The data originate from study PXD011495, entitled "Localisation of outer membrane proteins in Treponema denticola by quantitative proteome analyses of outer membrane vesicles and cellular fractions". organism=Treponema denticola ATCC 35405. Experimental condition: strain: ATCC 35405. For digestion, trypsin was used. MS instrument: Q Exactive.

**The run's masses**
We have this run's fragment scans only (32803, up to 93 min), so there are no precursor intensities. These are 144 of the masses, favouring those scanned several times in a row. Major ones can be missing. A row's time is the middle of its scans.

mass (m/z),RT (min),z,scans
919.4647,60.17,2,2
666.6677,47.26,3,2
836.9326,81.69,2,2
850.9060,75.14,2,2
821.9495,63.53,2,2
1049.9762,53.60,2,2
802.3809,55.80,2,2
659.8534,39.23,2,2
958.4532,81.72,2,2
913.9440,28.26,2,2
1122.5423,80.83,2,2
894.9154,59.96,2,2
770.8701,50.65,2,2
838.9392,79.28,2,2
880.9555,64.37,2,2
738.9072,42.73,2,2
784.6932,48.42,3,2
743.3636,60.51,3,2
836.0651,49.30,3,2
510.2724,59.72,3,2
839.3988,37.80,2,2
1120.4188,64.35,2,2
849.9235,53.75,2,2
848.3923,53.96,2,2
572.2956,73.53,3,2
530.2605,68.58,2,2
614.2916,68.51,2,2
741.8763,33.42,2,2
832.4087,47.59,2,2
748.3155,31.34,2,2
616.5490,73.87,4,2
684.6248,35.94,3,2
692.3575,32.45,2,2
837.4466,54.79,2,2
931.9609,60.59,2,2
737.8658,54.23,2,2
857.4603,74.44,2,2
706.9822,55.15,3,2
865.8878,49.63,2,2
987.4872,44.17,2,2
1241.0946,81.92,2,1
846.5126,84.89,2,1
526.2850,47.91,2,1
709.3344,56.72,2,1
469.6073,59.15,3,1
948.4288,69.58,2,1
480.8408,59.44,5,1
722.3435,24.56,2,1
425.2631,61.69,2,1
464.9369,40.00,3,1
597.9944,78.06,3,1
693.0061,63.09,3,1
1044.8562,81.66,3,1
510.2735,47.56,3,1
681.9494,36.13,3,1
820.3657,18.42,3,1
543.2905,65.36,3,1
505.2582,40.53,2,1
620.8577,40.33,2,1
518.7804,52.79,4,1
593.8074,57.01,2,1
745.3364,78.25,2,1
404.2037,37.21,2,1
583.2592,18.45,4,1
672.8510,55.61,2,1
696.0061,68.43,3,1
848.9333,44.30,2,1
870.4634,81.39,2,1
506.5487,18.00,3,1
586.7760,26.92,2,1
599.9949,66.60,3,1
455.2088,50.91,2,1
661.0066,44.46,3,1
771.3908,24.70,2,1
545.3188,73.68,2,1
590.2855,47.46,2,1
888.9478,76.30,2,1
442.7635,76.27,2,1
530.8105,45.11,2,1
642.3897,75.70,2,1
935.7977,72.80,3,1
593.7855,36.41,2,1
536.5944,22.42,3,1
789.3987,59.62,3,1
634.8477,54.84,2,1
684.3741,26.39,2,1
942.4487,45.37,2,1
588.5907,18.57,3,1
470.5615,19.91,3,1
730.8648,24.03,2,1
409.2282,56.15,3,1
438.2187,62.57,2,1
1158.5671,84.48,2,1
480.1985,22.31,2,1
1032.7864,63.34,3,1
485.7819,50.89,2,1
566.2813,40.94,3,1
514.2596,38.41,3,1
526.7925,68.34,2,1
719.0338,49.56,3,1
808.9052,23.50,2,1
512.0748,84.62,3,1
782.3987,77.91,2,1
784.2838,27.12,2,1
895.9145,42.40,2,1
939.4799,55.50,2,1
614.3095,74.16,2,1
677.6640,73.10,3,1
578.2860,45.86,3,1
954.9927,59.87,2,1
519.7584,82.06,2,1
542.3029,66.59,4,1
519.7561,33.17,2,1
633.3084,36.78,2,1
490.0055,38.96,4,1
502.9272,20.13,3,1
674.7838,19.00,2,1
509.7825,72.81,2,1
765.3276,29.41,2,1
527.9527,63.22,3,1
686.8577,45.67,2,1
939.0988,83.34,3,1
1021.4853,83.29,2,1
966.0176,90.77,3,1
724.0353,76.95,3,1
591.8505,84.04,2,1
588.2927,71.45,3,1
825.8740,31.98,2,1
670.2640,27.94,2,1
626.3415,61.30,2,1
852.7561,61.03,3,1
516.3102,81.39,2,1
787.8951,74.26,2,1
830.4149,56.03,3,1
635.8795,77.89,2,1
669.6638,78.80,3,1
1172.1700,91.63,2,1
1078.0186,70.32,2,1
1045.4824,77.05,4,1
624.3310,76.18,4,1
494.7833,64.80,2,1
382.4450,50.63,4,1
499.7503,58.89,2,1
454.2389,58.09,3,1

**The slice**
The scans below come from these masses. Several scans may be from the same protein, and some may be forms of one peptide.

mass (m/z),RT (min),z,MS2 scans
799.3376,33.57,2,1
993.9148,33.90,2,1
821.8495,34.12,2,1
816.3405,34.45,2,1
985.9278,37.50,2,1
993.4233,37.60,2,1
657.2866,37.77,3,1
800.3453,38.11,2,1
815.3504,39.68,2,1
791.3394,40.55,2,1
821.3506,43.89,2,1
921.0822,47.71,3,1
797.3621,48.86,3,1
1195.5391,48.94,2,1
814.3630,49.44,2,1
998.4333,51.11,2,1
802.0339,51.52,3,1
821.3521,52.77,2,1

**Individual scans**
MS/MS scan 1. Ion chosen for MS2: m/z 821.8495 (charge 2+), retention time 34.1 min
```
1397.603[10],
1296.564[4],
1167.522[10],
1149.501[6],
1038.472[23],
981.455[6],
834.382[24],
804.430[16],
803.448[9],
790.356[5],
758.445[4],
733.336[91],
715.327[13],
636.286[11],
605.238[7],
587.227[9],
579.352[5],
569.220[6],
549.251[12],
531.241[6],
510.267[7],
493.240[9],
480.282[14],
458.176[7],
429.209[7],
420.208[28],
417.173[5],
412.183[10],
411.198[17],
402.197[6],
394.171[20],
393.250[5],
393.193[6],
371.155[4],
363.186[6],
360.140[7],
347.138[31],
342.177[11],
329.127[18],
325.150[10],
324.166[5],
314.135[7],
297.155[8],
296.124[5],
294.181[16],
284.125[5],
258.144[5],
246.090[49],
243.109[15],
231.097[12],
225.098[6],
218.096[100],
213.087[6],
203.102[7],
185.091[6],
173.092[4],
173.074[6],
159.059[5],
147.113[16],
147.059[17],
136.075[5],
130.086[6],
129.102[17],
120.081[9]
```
Peak annotations: y1 147.11, y3 363.19, y4 420.21, y5 549.25, y6 636.29, y7 733.34, y8 834.38, y9 981.46, y10 1038.47, y11 1167.52, y12 1296.56, y13 1397.60, b2 246.09, b3 347.14, y1-H2O 129.10, y1-NH3 130.09, y2-H2O 258.14, y4-H2O 402.20, y5-H2O 531.24, y7-H2O 715.33, y11-H2O 1149.50, b3-H2O 329.13, a1 147.06, a2 218.10, AT internal 173.09, PS internal 185.09, TE-CO internal 203.10, TE-H2O internal 213.09, TE internal 231.10, PSE-H2O internal 296.12, PSE internal 314.14, TEE internal 360.14, PSEG internal 371.16, PSEGSE internal 587.23, immonium F 120.08
Putative IDs:
  (carb)-MATEEGFTPSEGSEK | strong

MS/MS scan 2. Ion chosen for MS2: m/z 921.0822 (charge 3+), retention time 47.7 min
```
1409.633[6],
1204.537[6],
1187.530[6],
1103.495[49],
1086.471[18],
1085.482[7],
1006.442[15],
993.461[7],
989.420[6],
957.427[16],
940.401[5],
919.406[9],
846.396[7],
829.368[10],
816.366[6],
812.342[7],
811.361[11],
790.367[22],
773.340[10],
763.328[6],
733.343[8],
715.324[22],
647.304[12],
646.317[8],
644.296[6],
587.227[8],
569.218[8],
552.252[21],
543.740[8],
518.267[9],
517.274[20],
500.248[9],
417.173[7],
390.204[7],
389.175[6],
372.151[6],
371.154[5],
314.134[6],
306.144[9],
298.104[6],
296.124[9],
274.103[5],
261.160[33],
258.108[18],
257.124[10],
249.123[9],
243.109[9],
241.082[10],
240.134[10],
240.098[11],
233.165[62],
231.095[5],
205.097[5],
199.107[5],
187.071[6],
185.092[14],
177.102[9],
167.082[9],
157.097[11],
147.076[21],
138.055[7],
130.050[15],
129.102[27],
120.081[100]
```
Peak annotations: y1 147.08, y3 389.18, y4 517.27, y5 646.32, y6 733.34, y7 790.37, y8 919.41, y9 1006.44, y10 1103.50, y10++ 552.25, y11 1204.54, b2 261.16, b3 390.20, b4 518.27, b5 647.30, b8 993.46, b12 1409.63, b14++ 829.37, y1-NH3 130.05, y2-H2O 257.12, y2-NH3 258.11, y3-NH3 372.15, y6-H2O 715.32, y7-NH3 773.34, y9-NH3 989.42, y10-H2O 1085.48, y10-NH3 1086.47, y10-NH3++ 543.74, y11-NH3 1187.53, b4-H2O 500.25, a2 233.17, PS-CO internal 157.10, PS-H2O internal 167.08, GF-CO internal 177.10, PS internal 185.09, EG internal 187.07, TP internal 199.11, GF internal 205.10, TE internal 231.10, NQ internal 243.11, FT internal 249.12, SEG internal 274.10, PSE-H2O internal 296.12, GFT internal 306.14, PSE internal 314.13, PSEG internal 371.15, PSEGSE internal 587.23, immonium F 120.08
Putative IDs:
  FLEQEKM(ox)ATEEGFTPSEGSEKNQQ selected as M+1 | very strong

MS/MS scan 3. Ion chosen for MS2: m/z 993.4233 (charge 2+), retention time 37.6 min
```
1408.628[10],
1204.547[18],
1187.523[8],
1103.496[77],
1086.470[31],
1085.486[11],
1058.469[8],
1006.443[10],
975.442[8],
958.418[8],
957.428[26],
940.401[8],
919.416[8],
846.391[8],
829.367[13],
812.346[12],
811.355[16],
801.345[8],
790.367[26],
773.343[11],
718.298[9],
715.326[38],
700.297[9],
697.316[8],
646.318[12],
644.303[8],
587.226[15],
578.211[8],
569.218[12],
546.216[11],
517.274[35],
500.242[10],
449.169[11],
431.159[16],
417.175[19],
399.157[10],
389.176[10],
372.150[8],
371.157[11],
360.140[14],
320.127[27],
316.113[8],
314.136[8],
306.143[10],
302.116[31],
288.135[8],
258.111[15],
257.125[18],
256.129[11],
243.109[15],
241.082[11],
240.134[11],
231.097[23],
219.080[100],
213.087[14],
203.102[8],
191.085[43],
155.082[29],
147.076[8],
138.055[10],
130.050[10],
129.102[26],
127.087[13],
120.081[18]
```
Peak annotations: y1 147.08, y3 389.18, y4 517.27, y5 646.32, y7 790.37, y8 919.42, y9 1006.44, y10 1103.50, y11 1204.55, y13 1408.63, b2 219.08, b3 320.13, b4 449.17, b5 578.21, y1-NH3 130.05, y2-H2O 257.13, y2-NH3 258.11, y3-NH3 372.15, y4-NH3 500.24, y7-NH3 773.34, y10-H2O 1085.49, y10-NH3 1086.47, y11-NH3 1187.52, b2-CH4SO 155.08, b3-CH4SO 256.13, b3-H2O 302.12, b4-H2O 431.16, a2 191.09, TE-CO internal 203.10, TE-H2O internal 213.09, TE internal 231.10, NQ internal 243.11, GFT-H2O internal 288.14, GFT internal 306.14, PSE internal 314.14, EEG internal 316.11, TEE internal 360.14, PSEG internal 371.16, immonium F 120.08
Putative IDs:
  M(ox)ATEEGFTPSEGSEKNQQ | very strong

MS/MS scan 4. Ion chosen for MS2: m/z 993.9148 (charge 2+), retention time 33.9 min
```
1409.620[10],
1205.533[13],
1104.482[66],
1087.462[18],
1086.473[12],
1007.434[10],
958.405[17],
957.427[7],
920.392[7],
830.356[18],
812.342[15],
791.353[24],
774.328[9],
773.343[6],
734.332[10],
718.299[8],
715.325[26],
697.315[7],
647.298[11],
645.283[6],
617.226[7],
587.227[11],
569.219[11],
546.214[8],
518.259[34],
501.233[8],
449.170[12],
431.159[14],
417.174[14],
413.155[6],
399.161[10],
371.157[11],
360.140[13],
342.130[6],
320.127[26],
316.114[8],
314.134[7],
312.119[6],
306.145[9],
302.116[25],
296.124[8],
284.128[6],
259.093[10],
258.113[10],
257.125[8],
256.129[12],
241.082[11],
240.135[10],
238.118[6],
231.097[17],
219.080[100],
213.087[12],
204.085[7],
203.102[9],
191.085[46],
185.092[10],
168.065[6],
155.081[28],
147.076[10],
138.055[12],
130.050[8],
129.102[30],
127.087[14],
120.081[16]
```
Relative to scan 3, this peptide measures about 0.98 Da heavier. Shared peaks include that scan's b2, b3, b4 and y1. Moved by the same mass: scan 3's y4 to 518.26, y5 to 647.30, y7 to 791.35, y8 to 920.39, y9 to 1007.43.
Peak annotations: y1 147.08, y4 518.26, y5 647.30, y6 734.33, y7 791.35, y8 920.39, y9 1007.43, y10 1104.48, y11 1205.53, y13 1409.62, b2 219.08, b3 320.13, b4 449.17, y1-NH3 130.05, y2-H2O 257.13, y4-NH3 501.23, y7-H2O 773.34, y7-NH3 774.33, y10-H2O 1086.47, y10-NH3 1087.46, b2-CH4SO 155.08, b3-CH4SO 256.13, b3-H2O 302.12, b4-H2O 431.16, b6-H2O 617.23, a2 191.09, PS internal 185.09, TE-CO internal 203.10, TE-H2O internal 213.09, TE internal 231.10, EE-H2O internal 241.08, EE internal 259.09, PSE-H2O internal 296.12, GFT internal 306.15, PSE internal 314.13, EEG internal 316.11, TEE-H2O internal 342.13, TEE internal 360.14, PSEG internal 371.16, PSEGSE internal 587.23, immonium F 120.08
Putative IDs:
  M(ox)ATEEGFTPSEGSEKN(deam)QQ | strong
  M(ox)ATEEGFTPSEGSEKNQ(deam)Q | very weak

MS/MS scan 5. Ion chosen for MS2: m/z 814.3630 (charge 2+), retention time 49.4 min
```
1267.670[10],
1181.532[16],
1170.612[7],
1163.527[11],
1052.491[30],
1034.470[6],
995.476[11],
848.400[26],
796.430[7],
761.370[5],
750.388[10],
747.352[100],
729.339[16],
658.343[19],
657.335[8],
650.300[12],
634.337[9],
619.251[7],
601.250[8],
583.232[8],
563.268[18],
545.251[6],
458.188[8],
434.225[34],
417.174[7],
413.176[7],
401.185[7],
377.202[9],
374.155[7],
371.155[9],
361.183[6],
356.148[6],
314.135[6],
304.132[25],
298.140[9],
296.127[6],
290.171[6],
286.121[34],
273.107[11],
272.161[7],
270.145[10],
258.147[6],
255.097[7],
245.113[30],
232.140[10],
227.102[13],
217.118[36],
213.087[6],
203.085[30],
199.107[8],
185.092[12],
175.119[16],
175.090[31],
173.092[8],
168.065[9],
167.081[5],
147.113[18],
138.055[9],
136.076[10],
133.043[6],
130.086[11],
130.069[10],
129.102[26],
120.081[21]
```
Peak annotations: y1 147.11, y2 290.17, y3 377.20, y4 434.23, y5 563.27, y6 650.30, y7 747.35, y8 848.40, y9 995.48, y10 1052.49, y11 1181.53, b2 203.09, b3 304.13, y1-H2O 129.10, y1-NH3 130.09, y2-H2O 272.16, y5-H2O 545.25, y7-H2O 729.34, y11-H2O 1163.53, b3-H2O 286.12, a2 175.09, PS-H2O internal 167.08, AT internal 173.09, PS internal 185.09, TP internal 199.11, TE(me)-CO internal 217.12, TE(me)-H2O internal 227.10, TE(me) internal 245.11, E(me)E-H2O internal 255.10, E(me)E internal 273.11, PSE-H2O internal 296.13, PSE internal 314.14, TE(me)E-H2O internal 356.15, PSEG internal 371.16, TE(me)E internal 374.16, PSEGS internal 458.19, PSEGSE(me) internal 601.25, immonium F 120.08
Putative IDs:
  MATE(me)EGFTPSEGSE(me)K | strong

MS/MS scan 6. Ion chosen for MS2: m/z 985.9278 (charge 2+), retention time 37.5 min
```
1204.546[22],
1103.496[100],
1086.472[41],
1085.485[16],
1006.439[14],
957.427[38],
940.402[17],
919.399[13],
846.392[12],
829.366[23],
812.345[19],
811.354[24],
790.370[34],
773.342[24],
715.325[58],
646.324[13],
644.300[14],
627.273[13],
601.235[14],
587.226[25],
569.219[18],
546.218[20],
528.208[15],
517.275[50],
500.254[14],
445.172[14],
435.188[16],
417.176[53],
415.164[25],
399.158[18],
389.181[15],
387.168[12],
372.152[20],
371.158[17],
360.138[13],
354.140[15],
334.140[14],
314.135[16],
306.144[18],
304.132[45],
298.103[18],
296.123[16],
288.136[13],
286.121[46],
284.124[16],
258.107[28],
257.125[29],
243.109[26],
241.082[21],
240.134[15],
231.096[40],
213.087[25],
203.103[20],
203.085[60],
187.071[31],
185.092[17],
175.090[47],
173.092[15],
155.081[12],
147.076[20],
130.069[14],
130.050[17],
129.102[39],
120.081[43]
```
Peak annotations: y1 147.08, y3 389.18, y4 517.28, y5 646.32, y7 790.37, y9 1006.44, y10 1103.50, y11 1204.55, b2 203.09, b3 304.13, y1-NH3 130.05, y2-H2O 257.13, y2-NH3 258.11, y3-NH3 372.15, y7-NH3 773.34, y10-H2O 1085.49, y10-NH3 1086.47, b3-H2O 286.12, b4-H2O 415.16, b6-H2O 601.24, a2 175.09, AT-H2O internal 155.08, AT internal 173.09, PS internal 185.09, EG internal 187.07, TE-CO internal 203.10, TE-H2O internal 213.09, TE internal 231.10, NQ internal 243.11, GFT-H2O internal 288.14, PSE-H2O internal 296.12, GFT internal 306.14, PSE internal 314.14, EGF internal 334.14, TEE internal 360.14, PSEG internal 371.16, EGFT internal 435.19, immonium F 120.08
Putative IDs:
  MATEEGFTPSEGSEKNQQ selected as M+1 | very strong

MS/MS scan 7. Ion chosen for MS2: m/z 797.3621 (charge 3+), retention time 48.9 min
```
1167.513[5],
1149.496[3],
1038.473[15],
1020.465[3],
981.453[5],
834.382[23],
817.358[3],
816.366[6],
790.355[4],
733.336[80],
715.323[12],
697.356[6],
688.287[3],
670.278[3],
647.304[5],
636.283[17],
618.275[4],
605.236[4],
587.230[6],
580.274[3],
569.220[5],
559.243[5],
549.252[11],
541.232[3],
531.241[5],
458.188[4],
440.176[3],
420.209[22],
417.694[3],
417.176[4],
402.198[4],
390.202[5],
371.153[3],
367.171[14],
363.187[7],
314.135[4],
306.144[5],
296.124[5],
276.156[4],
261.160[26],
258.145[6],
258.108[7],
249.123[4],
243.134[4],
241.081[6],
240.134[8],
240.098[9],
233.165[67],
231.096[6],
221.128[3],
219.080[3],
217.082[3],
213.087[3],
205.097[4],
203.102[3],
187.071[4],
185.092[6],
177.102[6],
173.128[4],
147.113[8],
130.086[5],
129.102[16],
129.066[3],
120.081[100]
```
Against scan 1, this peptide measures about 747.38 Da heavier. Shared peaks include that scan's y4, y5, y6, y7, y8, y9, y10 and y11.
Peak annotations: y1 147.11, y2 276.16, y3 363.19, y4 420.21, y5 549.25, y6 636.28, y7 733.34, y7++ 367.17, y8 834.38, y8++ 417.69, y9 981.45, y10 1038.47, y11 1167.51, b2 261.16, b3 390.20, b5 647.30, y1-H2O 129.10, y1-NH3 130.09, y2-H2O 258.15, y4-H2O 402.20, y5-H2O 531.24, y6-H2O 618.28, y7-H2O 715.32, y8-H2O 816.37, y8-NH3 817.36, y10-H2O 1020.47, y11-H2O 1149.50, a2 233.17, GF-CO internal 177.10, PS internal 185.09, EG internal 187.07, TE-CO internal 203.10, GF internal 205.10, TE-H2O internal 213.09, SE internal 217.08, M(ox)A internal 219.08, FT-CO internal 221.13, TE internal 231.10, EQ-H2O internal 240.10, LE internal 243.13, FT internal 249.12, EQ internal 258.11, PSE-H2O internal 296.12, GFT internal 306.14, PSE internal 314.14, PSEG internal 371.15, PSEGS internal 458.19, PSEGSE internal 587.23, immonium F 120.08
Putative IDs:
  FLEQEKM(ox)ATEEGFTPSEGSEK | very strong

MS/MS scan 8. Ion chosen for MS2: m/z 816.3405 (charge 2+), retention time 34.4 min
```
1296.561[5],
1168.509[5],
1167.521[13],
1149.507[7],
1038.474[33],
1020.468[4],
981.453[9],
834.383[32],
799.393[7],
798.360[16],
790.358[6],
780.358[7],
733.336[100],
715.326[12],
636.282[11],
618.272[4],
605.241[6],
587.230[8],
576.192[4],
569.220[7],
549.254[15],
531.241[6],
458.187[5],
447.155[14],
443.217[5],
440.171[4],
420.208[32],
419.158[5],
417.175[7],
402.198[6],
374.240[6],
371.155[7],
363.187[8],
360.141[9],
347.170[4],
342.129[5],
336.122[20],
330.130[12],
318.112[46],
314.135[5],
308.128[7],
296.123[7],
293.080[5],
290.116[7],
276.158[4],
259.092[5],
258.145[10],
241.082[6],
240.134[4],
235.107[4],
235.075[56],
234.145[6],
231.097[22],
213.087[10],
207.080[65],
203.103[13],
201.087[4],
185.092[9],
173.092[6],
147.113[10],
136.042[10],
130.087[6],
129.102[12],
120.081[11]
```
Compared with scan 1, the neutral mass is about 11.02 Da lighter. Shared peaks include scan 1's y5, y6, y7, y8, y9, y10, y11 and y12. Moved by the same mass: that scan's b2 to 235.08, b3 to 336.12.
Peak annotations: y1 147.11, y2 276.16, y3 363.19, y4 420.21, y5 549.25, y6 636.28, y7 733.34, y8 834.38, y9 981.45, y10 1038.47, y11 1167.52, y12 1296.56, b2 235.08, b3 336.12, y1-H2O 129.10, y1-NH3 130.09, y2-H2O 258.15, y4-H2O 402.20, y5-H2O 531.24, y6-H2O 618.27, y7-H2O 715.33, y10-H2O 1020.47, y11-H2O 1149.51, b3-H2O 318.11, b4-H2O 447.16, b5-H2O 576.19, a1 136.04, a2 207.08, a3 308.13, AT internal 173.09, PS internal 185.09, TE-CO internal 203.10, TE-H2O internal 213.09, TE internal 231.10, EE-H2O internal 241.08, EE internal 259.09, PSE-H2O internal 296.12, PSE internal 314.14, TEE-H2O internal 342.13, TEE internal 360.14, PSEG internal 371.16, PSEGS internal 458.19, PSEGSE internal 587.23, immonium F 120.08
Putative IDs:
  M(diox)ATEEGFTPSEGSEK | strong

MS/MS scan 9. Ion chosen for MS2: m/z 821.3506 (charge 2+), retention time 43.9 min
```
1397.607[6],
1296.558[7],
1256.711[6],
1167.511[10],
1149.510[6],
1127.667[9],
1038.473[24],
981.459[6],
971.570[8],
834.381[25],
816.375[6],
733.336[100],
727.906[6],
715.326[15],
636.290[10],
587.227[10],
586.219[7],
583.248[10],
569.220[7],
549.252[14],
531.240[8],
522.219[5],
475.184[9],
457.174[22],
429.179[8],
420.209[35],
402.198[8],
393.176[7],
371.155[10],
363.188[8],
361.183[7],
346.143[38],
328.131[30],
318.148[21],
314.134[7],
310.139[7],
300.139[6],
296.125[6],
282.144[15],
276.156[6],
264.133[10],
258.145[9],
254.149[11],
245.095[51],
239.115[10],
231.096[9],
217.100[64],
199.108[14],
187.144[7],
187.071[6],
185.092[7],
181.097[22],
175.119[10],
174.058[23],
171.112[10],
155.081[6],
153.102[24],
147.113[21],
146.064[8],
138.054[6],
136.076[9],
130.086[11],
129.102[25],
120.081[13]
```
Against scan 7, the neutral mass is about 748.38 Da lighter. Recurring here: that scan's y4, y5, y6, y7, y8, y9, y10 and y11.
Peak annotations: y1 147.11, y2 276.16, y3 363.19, y4 420.21, y5 549.25, y6 636.29, y7 733.34, y8 834.38, y9 981.46, y10 1038.47, y11 1167.51, y12 1296.56, y13 1397.61, b1 174.06, b2 245.10, b3 346.14, b4 475.18, y1-H2O 129.10, y1-NH3 130.09, y2-H2O 258.15, y4-H2O 402.20, y5-H2O 531.24, y7-H2O 715.33, y8-H2O 816.38, y11-H2O 1149.51, b2-CH4SO 181.10, b3-CH4SO 282.14, b3-H2O 328.13, b4-H2O 457.17, b5-H2O 586.22, a1 146.06, a2 217.10, a3 318.15, TP-CO internal 171.11, PS internal 185.09, EG internal 187.07, TP internal 199.11, TE internal 231.10, PSE-H2O internal 296.13, PSE internal 314.13, PSEG internal 371.16, PSEGSE internal 587.23, immonium F 120.08
Putative IDs:
  (+26)-M(ox)ATEEGFTPSEGSEK | strong

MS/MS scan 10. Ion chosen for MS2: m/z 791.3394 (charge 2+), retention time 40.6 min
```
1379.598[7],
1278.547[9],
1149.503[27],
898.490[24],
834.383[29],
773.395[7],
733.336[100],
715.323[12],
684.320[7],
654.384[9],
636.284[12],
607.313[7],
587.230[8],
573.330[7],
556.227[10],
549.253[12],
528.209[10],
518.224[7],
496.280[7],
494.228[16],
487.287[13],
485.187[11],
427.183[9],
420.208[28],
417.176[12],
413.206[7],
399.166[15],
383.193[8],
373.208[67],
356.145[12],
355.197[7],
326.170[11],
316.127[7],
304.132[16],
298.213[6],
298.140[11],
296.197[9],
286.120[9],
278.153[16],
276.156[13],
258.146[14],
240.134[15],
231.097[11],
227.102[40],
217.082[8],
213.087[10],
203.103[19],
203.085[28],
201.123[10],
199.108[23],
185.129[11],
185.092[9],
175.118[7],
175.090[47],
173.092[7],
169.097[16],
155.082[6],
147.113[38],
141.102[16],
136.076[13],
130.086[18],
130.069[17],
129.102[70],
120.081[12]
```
Compared with scan 5, the neutral mass is about 46.05 Da lighter. Recurring here: scan 5's b2, b3 and y1.
Peak annotations: y1 147.11, y2 276.16, y4 420.21, y5 549.25, y6 636.28, y7 733.34, y8 834.38, y11 1149.50, y12 1278.55, y13 1379.60, b2 203.09, b3 304.13, y1-H2O 129.10, y1-NH3 130.09, y2-H2O 258.15, y7-H2O 715.32, b3-H2O 286.12, a2 175.09, AT-H2O internal 155.08, AT internal 173.09, PS internal 185.09, TP internal 199.11, TE-CO internal 203.10, TE-H2O internal 213.09, SE internal 217.08, TE internal 231.10, E(-h2o)GF internal 316.13, E(-h2o)GFT internal 417.18, PSEGSE internal 587.23, immonium F 120.08
Putative IDs:
  MATEE(-h2o)GFTPSEGSEK | moderate
  MATE(-h2o)EGFTPSEGSEK | very weak

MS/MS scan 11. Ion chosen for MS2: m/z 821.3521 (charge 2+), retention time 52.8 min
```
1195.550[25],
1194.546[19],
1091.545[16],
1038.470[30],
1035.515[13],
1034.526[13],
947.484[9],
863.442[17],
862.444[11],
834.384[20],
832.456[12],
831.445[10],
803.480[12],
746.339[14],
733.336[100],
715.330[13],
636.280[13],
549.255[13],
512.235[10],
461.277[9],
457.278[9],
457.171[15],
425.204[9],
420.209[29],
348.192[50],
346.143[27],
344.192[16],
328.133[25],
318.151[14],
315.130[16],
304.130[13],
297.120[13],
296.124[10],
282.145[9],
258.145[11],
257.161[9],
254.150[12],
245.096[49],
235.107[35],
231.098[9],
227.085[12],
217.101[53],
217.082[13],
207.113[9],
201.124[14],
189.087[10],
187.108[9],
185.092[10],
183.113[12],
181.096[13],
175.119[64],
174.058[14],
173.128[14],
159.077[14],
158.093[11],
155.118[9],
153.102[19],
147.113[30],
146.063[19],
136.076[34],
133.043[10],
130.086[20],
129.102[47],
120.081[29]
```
Relative to scan 1, the neutral mass is about 0.99 Da lighter. Recurring here: scan 1's y1, y4, y5, y6, y7, y8 and y10. Moved by the same mass: that scan's b2 to 245.10, b3 to 346.14.
Peak annotations: y1 147.11, y4 420.21, y5 549.26, y6 636.28, y7 733.34, y8 834.38, y10 1038.47, b1 174.06, b2 245.10, b3 346.14, y1-H2O 129.10, y1-NH3 130.09, y2-H2O 258.15, y7-H2O 715.33, b2-H2O 227.09, b3-H2O 328.13, b4-H2O 457.17, a1 146.06, a2 217.10, a3 318.15, PS internal 185.09, SE-CO internal 189.09, SE internal 217.08, TE internal 231.10, immonium F 120.08
Putative IDs:
  (ac)-MATEEGFTPSEGSEK | strong

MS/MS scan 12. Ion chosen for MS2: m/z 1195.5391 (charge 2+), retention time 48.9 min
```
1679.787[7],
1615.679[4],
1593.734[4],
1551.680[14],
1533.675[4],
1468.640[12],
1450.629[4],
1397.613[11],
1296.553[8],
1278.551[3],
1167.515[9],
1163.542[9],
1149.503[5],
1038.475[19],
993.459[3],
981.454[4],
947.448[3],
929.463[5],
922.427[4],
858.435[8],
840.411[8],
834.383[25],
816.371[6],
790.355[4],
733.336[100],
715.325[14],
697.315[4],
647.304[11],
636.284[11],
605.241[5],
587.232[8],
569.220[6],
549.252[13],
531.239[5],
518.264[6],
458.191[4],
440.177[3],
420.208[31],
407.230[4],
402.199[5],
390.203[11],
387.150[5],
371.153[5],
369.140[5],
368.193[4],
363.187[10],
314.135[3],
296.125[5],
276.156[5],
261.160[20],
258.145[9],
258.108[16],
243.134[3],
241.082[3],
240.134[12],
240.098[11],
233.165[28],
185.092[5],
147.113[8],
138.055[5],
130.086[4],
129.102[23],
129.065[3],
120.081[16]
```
The same neutral mass as scan 7, at another charge and at about the same time. Recurring here: scan 7's y4, y5, y6, y7, y8, y9, y10 and y11.
Peak annotations: y1 147.11, y2 276.16, y3 363.19, y4 420.21, y5 549.25, y6 636.28, y7 733.34, y8 834.38, y9 981.45, y10 1038.48, y11 1167.52, y12 1296.55, y13 1397.61, y14 1468.64, y15 1615.68, b2 261.16, b3 390.20, b4 518.26, b5 647.30, b7 922.43, y1-H2O 129.10, y1-NH3 130.09, y2-H2O 258.15, y4-H2O 402.20, y5-H2O 531.24, y7-H2O 715.33, y8-H2O 816.37, y11-H2O 1149.50, y12-H2O 1278.55, y14-H2O 1450.63, y15-CH4SO 1551.68, y16-CH4SO 1679.79, b7-CH4SO 858.44, b14-CH4SO 1593.73, a2 233.17, precursor-CH4SO++ 1163.54, PS internal 185.09, EQ-H2O internal 240.10, LE internal 243.13, EQ internal 258.11, PSE-H2O internal 296.13, PSE internal 314.14, EQE-H2O internal 369.14, PSEG internal 371.15, EQE internal 387.15, PSEGS internal 458.19, PSEGSE internal 587.23, immonium F 120.08
Putative IDs:
  FLEQEKM(ox)ATEEGFTPSEGSEK | very strong

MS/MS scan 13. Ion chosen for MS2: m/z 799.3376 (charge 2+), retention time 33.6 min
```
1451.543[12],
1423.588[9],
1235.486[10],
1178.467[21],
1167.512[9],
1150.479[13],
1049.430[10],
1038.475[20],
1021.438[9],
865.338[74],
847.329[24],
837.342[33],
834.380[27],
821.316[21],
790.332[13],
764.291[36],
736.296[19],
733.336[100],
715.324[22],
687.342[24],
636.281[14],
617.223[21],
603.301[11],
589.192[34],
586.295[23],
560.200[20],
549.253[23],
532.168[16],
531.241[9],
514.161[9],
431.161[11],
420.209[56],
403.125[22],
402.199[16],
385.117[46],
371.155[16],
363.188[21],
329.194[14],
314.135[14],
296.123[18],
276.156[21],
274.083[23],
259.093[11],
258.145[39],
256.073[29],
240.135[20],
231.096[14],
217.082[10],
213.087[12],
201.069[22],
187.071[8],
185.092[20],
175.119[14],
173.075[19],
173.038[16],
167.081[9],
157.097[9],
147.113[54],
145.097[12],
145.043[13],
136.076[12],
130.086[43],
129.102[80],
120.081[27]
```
Relative to scan 9, this peptide measures about 44.03 Da lighter. Recurring here: scan 9's y3, y4, y5, y6, y7, y8, y10 and y11. Shifted by that mass: scan 9's b4 to 431.16.
Peak annotations: y1 147.11, y2 276.16, y3 363.19, y4 420.21, y5 549.25, y6 636.28, y7 733.34, y8 834.38, y10 1038.48, y11 1167.51, b4 431.16, b5 560.20, b6 617.22, b7 764.29, b8 865.34, b10 1049.43, b11 1178.47, b12 1235.49, y1-H2O 129.10, y1-NH3 130.09, y2-H2O 258.15, y4-H2O 402.20, y5-H2O 531.24, y7-H2O 715.32, y10-NH3 1021.44, y11-NH3 1150.48, b2-H2O 201.07, b8-H2O 847.33, a7 736.30, a8 837.34, precursor-H2O++ 790.33, PS-CO internal 157.10, PS-H2O internal 167.08, PS internal 185.09, EG internal 187.07, T(-h2o)E internal 213.09, SE internal 217.08, EE-CO internal 231.10, EE internal 259.09, PSE-H2O internal 296.12, PSE internal 314.14, PSEG internal 371.16, immonium F 120.08
Putative IDs:
  M(ox)AT(-h2o)EEGFTPSEGSEK | weak
  M(ox)ATE(-h2o)EGFTPSEGSEK | very weak

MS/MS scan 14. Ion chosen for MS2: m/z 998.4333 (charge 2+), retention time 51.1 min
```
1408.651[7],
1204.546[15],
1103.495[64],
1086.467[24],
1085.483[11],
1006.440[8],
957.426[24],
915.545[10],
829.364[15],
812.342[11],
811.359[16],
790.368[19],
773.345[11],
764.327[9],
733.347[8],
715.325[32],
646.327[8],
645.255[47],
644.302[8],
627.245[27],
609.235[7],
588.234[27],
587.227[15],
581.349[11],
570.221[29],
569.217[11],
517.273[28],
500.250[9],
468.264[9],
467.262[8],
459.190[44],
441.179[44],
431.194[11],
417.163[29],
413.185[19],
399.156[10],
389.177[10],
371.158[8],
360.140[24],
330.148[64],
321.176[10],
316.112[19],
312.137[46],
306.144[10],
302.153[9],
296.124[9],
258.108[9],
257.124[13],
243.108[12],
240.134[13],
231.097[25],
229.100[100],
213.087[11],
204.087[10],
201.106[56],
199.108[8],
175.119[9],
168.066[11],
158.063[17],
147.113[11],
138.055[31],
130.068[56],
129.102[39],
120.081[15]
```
Against scan 3, this peptide measures about 10.02 Da heavier. The peaks in common include that scan's y3, y4, y7, y9, y10 and y11. Shifted by that mass: that scan's b2 to 229.10, b3 to 330.15, b4 to 459.19, b5 to 588.23.
Peak annotations: y3 389.18, y4 517.27, y6 733.35, y7 790.37, y9 1006.44, y10 1103.50, y11 1204.55, b1 158.06, b2 229.10, b3 330.15, b4 459.19, b5 588.23, b6 645.26, y2-H2O 257.12, y2-NH3 258.11, y4-NH3 500.25, y7-NH3 773.35, y10-H2O 1085.48, y10-NH3 1086.47, b3-H2O 312.14, b4-H2O 441.18, b5-H2O 570.22, b6-H2O 627.25, a1 130.07, a2 201.11, a3 302.15, a4 431.19, TP internal 199.11, TE-H2O internal 213.09, TE internal 231.10, NQ internal 243.11, GFT internal 306.14, EEG internal 316.11, TEE internal 360.14, PSEG internal 371.16, TEEG internal 417.16, PSEGSE internal 587.23, immonium F 120.08
Putative IDs:
  (+26)-MATEEGFTPSEGSEKNQQ | strong

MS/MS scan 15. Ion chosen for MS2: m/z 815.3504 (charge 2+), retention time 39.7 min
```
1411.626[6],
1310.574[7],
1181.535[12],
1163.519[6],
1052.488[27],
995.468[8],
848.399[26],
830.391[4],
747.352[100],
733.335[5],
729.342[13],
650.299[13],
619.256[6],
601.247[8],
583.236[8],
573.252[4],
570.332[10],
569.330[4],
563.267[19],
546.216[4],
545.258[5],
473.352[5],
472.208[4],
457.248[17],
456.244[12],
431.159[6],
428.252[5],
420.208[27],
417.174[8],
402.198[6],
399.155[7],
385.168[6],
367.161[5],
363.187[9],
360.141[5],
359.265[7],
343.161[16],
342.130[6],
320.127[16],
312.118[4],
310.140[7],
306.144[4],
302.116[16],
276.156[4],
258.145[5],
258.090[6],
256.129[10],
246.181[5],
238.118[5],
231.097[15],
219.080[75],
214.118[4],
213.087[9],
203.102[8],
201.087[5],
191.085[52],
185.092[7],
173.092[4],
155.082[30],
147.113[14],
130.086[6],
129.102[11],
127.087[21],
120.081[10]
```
Compared with scan 5, this peptide measures about 1.97 Da heavier. Shared peaks include scan 5's y1, y5, y6, y7, y8, y9, y10 and y11.
Peak annotations: y1 147.11, y2 276.16, y3 363.19, y4 420.21, y5 563.27, y6 650.30, y7 747.35, y8 848.40, y9 995.47, y10 1052.49, y11 1181.54, y12 1310.57, y13 1411.63, b2 219.08, b3 320.13, y1-H2O 129.10, y1-NH3 130.09, y2-H2O 258.15, y4-H2O 402.20, y5-H2O 545.26, y7-H2O 729.34, y8-H2O 830.39, y11-H2O 1163.52, b2-CH4SO 155.08, b3-CH4SO 256.13, b3-H2O 302.12, b4-H2O 431.16, a2 191.09, AT internal 173.09, PS internal 185.09, E(me)G internal 201.09, TE-CO internal 203.10, TE-H2O internal 213.09, TE internal 231.10, GFT internal 306.14, TEE-H2O internal 342.13, TEE internal 360.14, PSE(me)GSE internal 601.25, immonium F 120.08
Putative IDs:
  M(ox)ATEEGFTPSE(me)GSEK | strong

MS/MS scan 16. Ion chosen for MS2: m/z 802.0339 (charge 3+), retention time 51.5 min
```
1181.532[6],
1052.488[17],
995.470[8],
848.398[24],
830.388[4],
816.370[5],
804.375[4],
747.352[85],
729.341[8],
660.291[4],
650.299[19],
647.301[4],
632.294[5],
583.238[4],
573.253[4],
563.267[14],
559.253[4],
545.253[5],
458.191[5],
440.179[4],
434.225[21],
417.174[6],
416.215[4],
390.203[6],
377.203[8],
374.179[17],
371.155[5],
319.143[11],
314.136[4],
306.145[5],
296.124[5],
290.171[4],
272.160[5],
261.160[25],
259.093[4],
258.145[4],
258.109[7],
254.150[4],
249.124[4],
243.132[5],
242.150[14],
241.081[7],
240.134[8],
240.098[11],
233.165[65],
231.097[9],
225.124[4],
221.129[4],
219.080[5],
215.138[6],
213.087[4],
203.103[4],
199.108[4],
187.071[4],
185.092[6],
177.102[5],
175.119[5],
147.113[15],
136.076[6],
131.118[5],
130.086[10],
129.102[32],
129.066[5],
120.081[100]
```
Against scan 7, this peptide measures about 14.02 Da heavier. The peaks in common include scan 7's b2, b3, b5 and y1. Moved by the same mass: scan 7's y2 to 290.17, y3 to 377.20, y4 to 434.23, y5 to 563.27, y6 to 650.30.
Peak annotations: y1 147.11, y2 290.17, y3 377.20, y4 434.23, y5 563.27, y6 650.30, y7 747.35, y7++ 374.18, y8 848.40, y9 995.47, y10 1052.49, y11 1181.53, b2 261.16, b3 390.20, b5 647.30, y1-H2O 129.10, y1-NH3 130.09, y2-H2O 272.16, y4-H2O 416.22, y5-H2O 545.25, y6-H2O 632.29, y7-H2O 729.34, y8-H2O 830.39, a2 233.17, PS internal 185.09, EG internal 187.07, TP internal 199.11, TE-CO internal 203.10, TE-H2O internal 213.09, LE-CO internal 215.14, M(ox)A internal 219.08, FT-CO internal 221.13, LE-H2O internal 225.12, TE internal 231.10, EQ-H2O internal 240.10, EK-H2O internal 240.13, EE-H2O internal 241.08, LE internal 243.13, FT internal 249.12, EQ internal 258.11, EK internal 258.15, EE internal 259.09, PSE-H2O internal 296.12, GFT internal 306.15, PSE internal 314.14, PSEG internal 371.16, PSEGS internal 458.19, immonium F 120.08
Putative IDs:
  FLEQEKM(ox)ATEEGFTPSEGSE(me)K | strong

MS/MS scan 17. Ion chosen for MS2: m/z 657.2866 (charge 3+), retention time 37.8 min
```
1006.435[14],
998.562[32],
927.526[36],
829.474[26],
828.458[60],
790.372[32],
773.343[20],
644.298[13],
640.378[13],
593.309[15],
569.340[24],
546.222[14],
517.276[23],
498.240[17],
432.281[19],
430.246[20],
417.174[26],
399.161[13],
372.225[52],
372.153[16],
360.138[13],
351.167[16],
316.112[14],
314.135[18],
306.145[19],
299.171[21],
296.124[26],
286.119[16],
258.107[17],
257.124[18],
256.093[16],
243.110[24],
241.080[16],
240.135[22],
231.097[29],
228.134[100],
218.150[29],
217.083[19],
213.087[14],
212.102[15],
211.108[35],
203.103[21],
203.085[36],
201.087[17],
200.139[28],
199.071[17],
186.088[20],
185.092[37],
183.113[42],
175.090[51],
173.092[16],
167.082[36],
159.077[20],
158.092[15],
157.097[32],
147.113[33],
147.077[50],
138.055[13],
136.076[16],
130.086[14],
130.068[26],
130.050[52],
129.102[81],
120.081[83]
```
Compared with scan 3, the neutral mass is about 15.99 Da lighter. Shared peaks include scan 3's y1, y4, y7 and y9. Moved by the same mass: that scan's b2 to 203.09.
Peak annotations: y1 147.08, y4 517.28, y7 790.37, y9 1006.44, b2 203.09, y1-NH3 130.05, y2-H2O 257.12, y2-NH3 258.11, y3-NH3 372.15, y7-NH3 773.34, b3-H2O 286.12, a2 175.09, PSE-H2O internal 296.12, GFT internal 306.15, PSE internal 314.14, EEG internal 316.11, TEE internal 360.14, immonium F 120.08
Putative IDs:
  MATEEGFTPSEGSEKNQQ | strong

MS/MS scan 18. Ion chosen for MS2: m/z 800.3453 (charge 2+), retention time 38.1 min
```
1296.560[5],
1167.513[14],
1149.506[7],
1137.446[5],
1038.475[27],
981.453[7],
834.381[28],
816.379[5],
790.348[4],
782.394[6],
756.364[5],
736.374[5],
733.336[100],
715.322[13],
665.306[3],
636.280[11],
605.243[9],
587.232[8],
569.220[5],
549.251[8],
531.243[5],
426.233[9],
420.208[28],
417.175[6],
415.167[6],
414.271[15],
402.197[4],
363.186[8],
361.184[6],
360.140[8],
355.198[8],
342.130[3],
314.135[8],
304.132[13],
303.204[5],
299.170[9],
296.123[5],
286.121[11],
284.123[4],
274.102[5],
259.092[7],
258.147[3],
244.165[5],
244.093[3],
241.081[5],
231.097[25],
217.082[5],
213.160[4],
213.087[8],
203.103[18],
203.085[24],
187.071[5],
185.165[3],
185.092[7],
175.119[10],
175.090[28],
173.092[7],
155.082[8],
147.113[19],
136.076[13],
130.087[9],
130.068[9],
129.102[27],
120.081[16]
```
Against scan 5, the neutral mass is about 28.04 Da lighter. The peaks in common include scan 5's b2, b3 and y1.
Peak annotations: y1 147.11, y3 363.19, y4 420.21, y5 549.25, y6 636.28, y7 733.34, y8 834.38, y9 981.45, y10 1038.48, y11 1167.51, y12 1296.56, b2 203.09, b3 304.13, y1-H2O 129.10, y1-NH3 130.09, y2-H2O 258.15, y4-H2O 402.20, y5-H2O 531.24, y7-H2O 715.32, y8-H2O 816.38, y11-H2O 1149.51, b3-H2O 286.12, b4-H2O 415.17, a2 175.09, AT-H2O internal 155.08, AT internal 173.09, PS internal 185.09, EG internal 187.07, TE-CO internal 203.10, TE-H2O internal 213.09, SE internal 217.08, TE internal 231.10, EE-H2O internal 241.08, EE internal 259.09, SEG internal 274.10, PSE-H2O internal 296.12, PSE internal 314.14, TEE-H2O internal 342.13, TEE internal 360.14, PSEGSE internal 587.23, immonium F 120.08
Putative IDs:
  MATEEGFTPSEGSEK | very strong

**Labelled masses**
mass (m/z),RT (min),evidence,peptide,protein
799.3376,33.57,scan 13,M(ox)AT(-h2o)EEGFTPSEGSEK (uncertain),"flaA, if the peptide is right"
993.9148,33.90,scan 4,M(ox)ATEEGFTPSEGSEKN(deam)QQ (site uncertain),flaA
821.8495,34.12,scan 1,(carb)-MATEEGFTPSEGSEK,flaA
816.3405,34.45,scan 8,M(diox)ATEEGFTPSEGSEK,flaA
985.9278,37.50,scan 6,MATEEGFTPSEGSEKNQQ selected as M+1,flaA
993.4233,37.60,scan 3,M(ox)ATEEGFTPSEGSEKNQQ,flaA
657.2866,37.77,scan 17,MATEEGFTPSEGSEKNQQ,flaA
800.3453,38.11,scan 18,MATEEGFTPSEGSEK,flaA
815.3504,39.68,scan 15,M(ox)ATEEGFTPSE(me)GSEK,flaA
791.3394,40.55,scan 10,MATEE(-h2o)GFTPSEGSEK (site uncertain),flaA
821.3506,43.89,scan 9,(+26)-M(ox)ATEEGFTPSEGSEK,flaA
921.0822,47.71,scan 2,FLEQEKM(ox)ATEEGFTPSEGSEKNQQ selected as M+1,flaA
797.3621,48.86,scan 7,FLEQEKM(ox)ATEEGFTPSEGSEK,flaA
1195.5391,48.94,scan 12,FLEQEKM(ox)ATEEGFTPSEGSEK,flaA
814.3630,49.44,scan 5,MATE(me)EGFTPSEGSE(me)K,flaA
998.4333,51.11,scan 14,(+26)-MATEEGFTPSEGSEKNQQ,flaA
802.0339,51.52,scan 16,FLEQEKM(ox)ATEEGFTPSEGSE(me)K,flaA
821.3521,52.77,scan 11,(ac)-MATEEGFTPSEGSEK,flaA

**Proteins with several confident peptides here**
- Scans 1, 2, 3, 4, 5, 6, 7, 8, 9, 10, 11, 12, 14, 15, 16, 17 and 18: 4 peptides of Flagellar filament outer layer protein (flaA, Q73M00). These scans cover residues 326-349 of its 349 residues. Scan 13 may belong here too.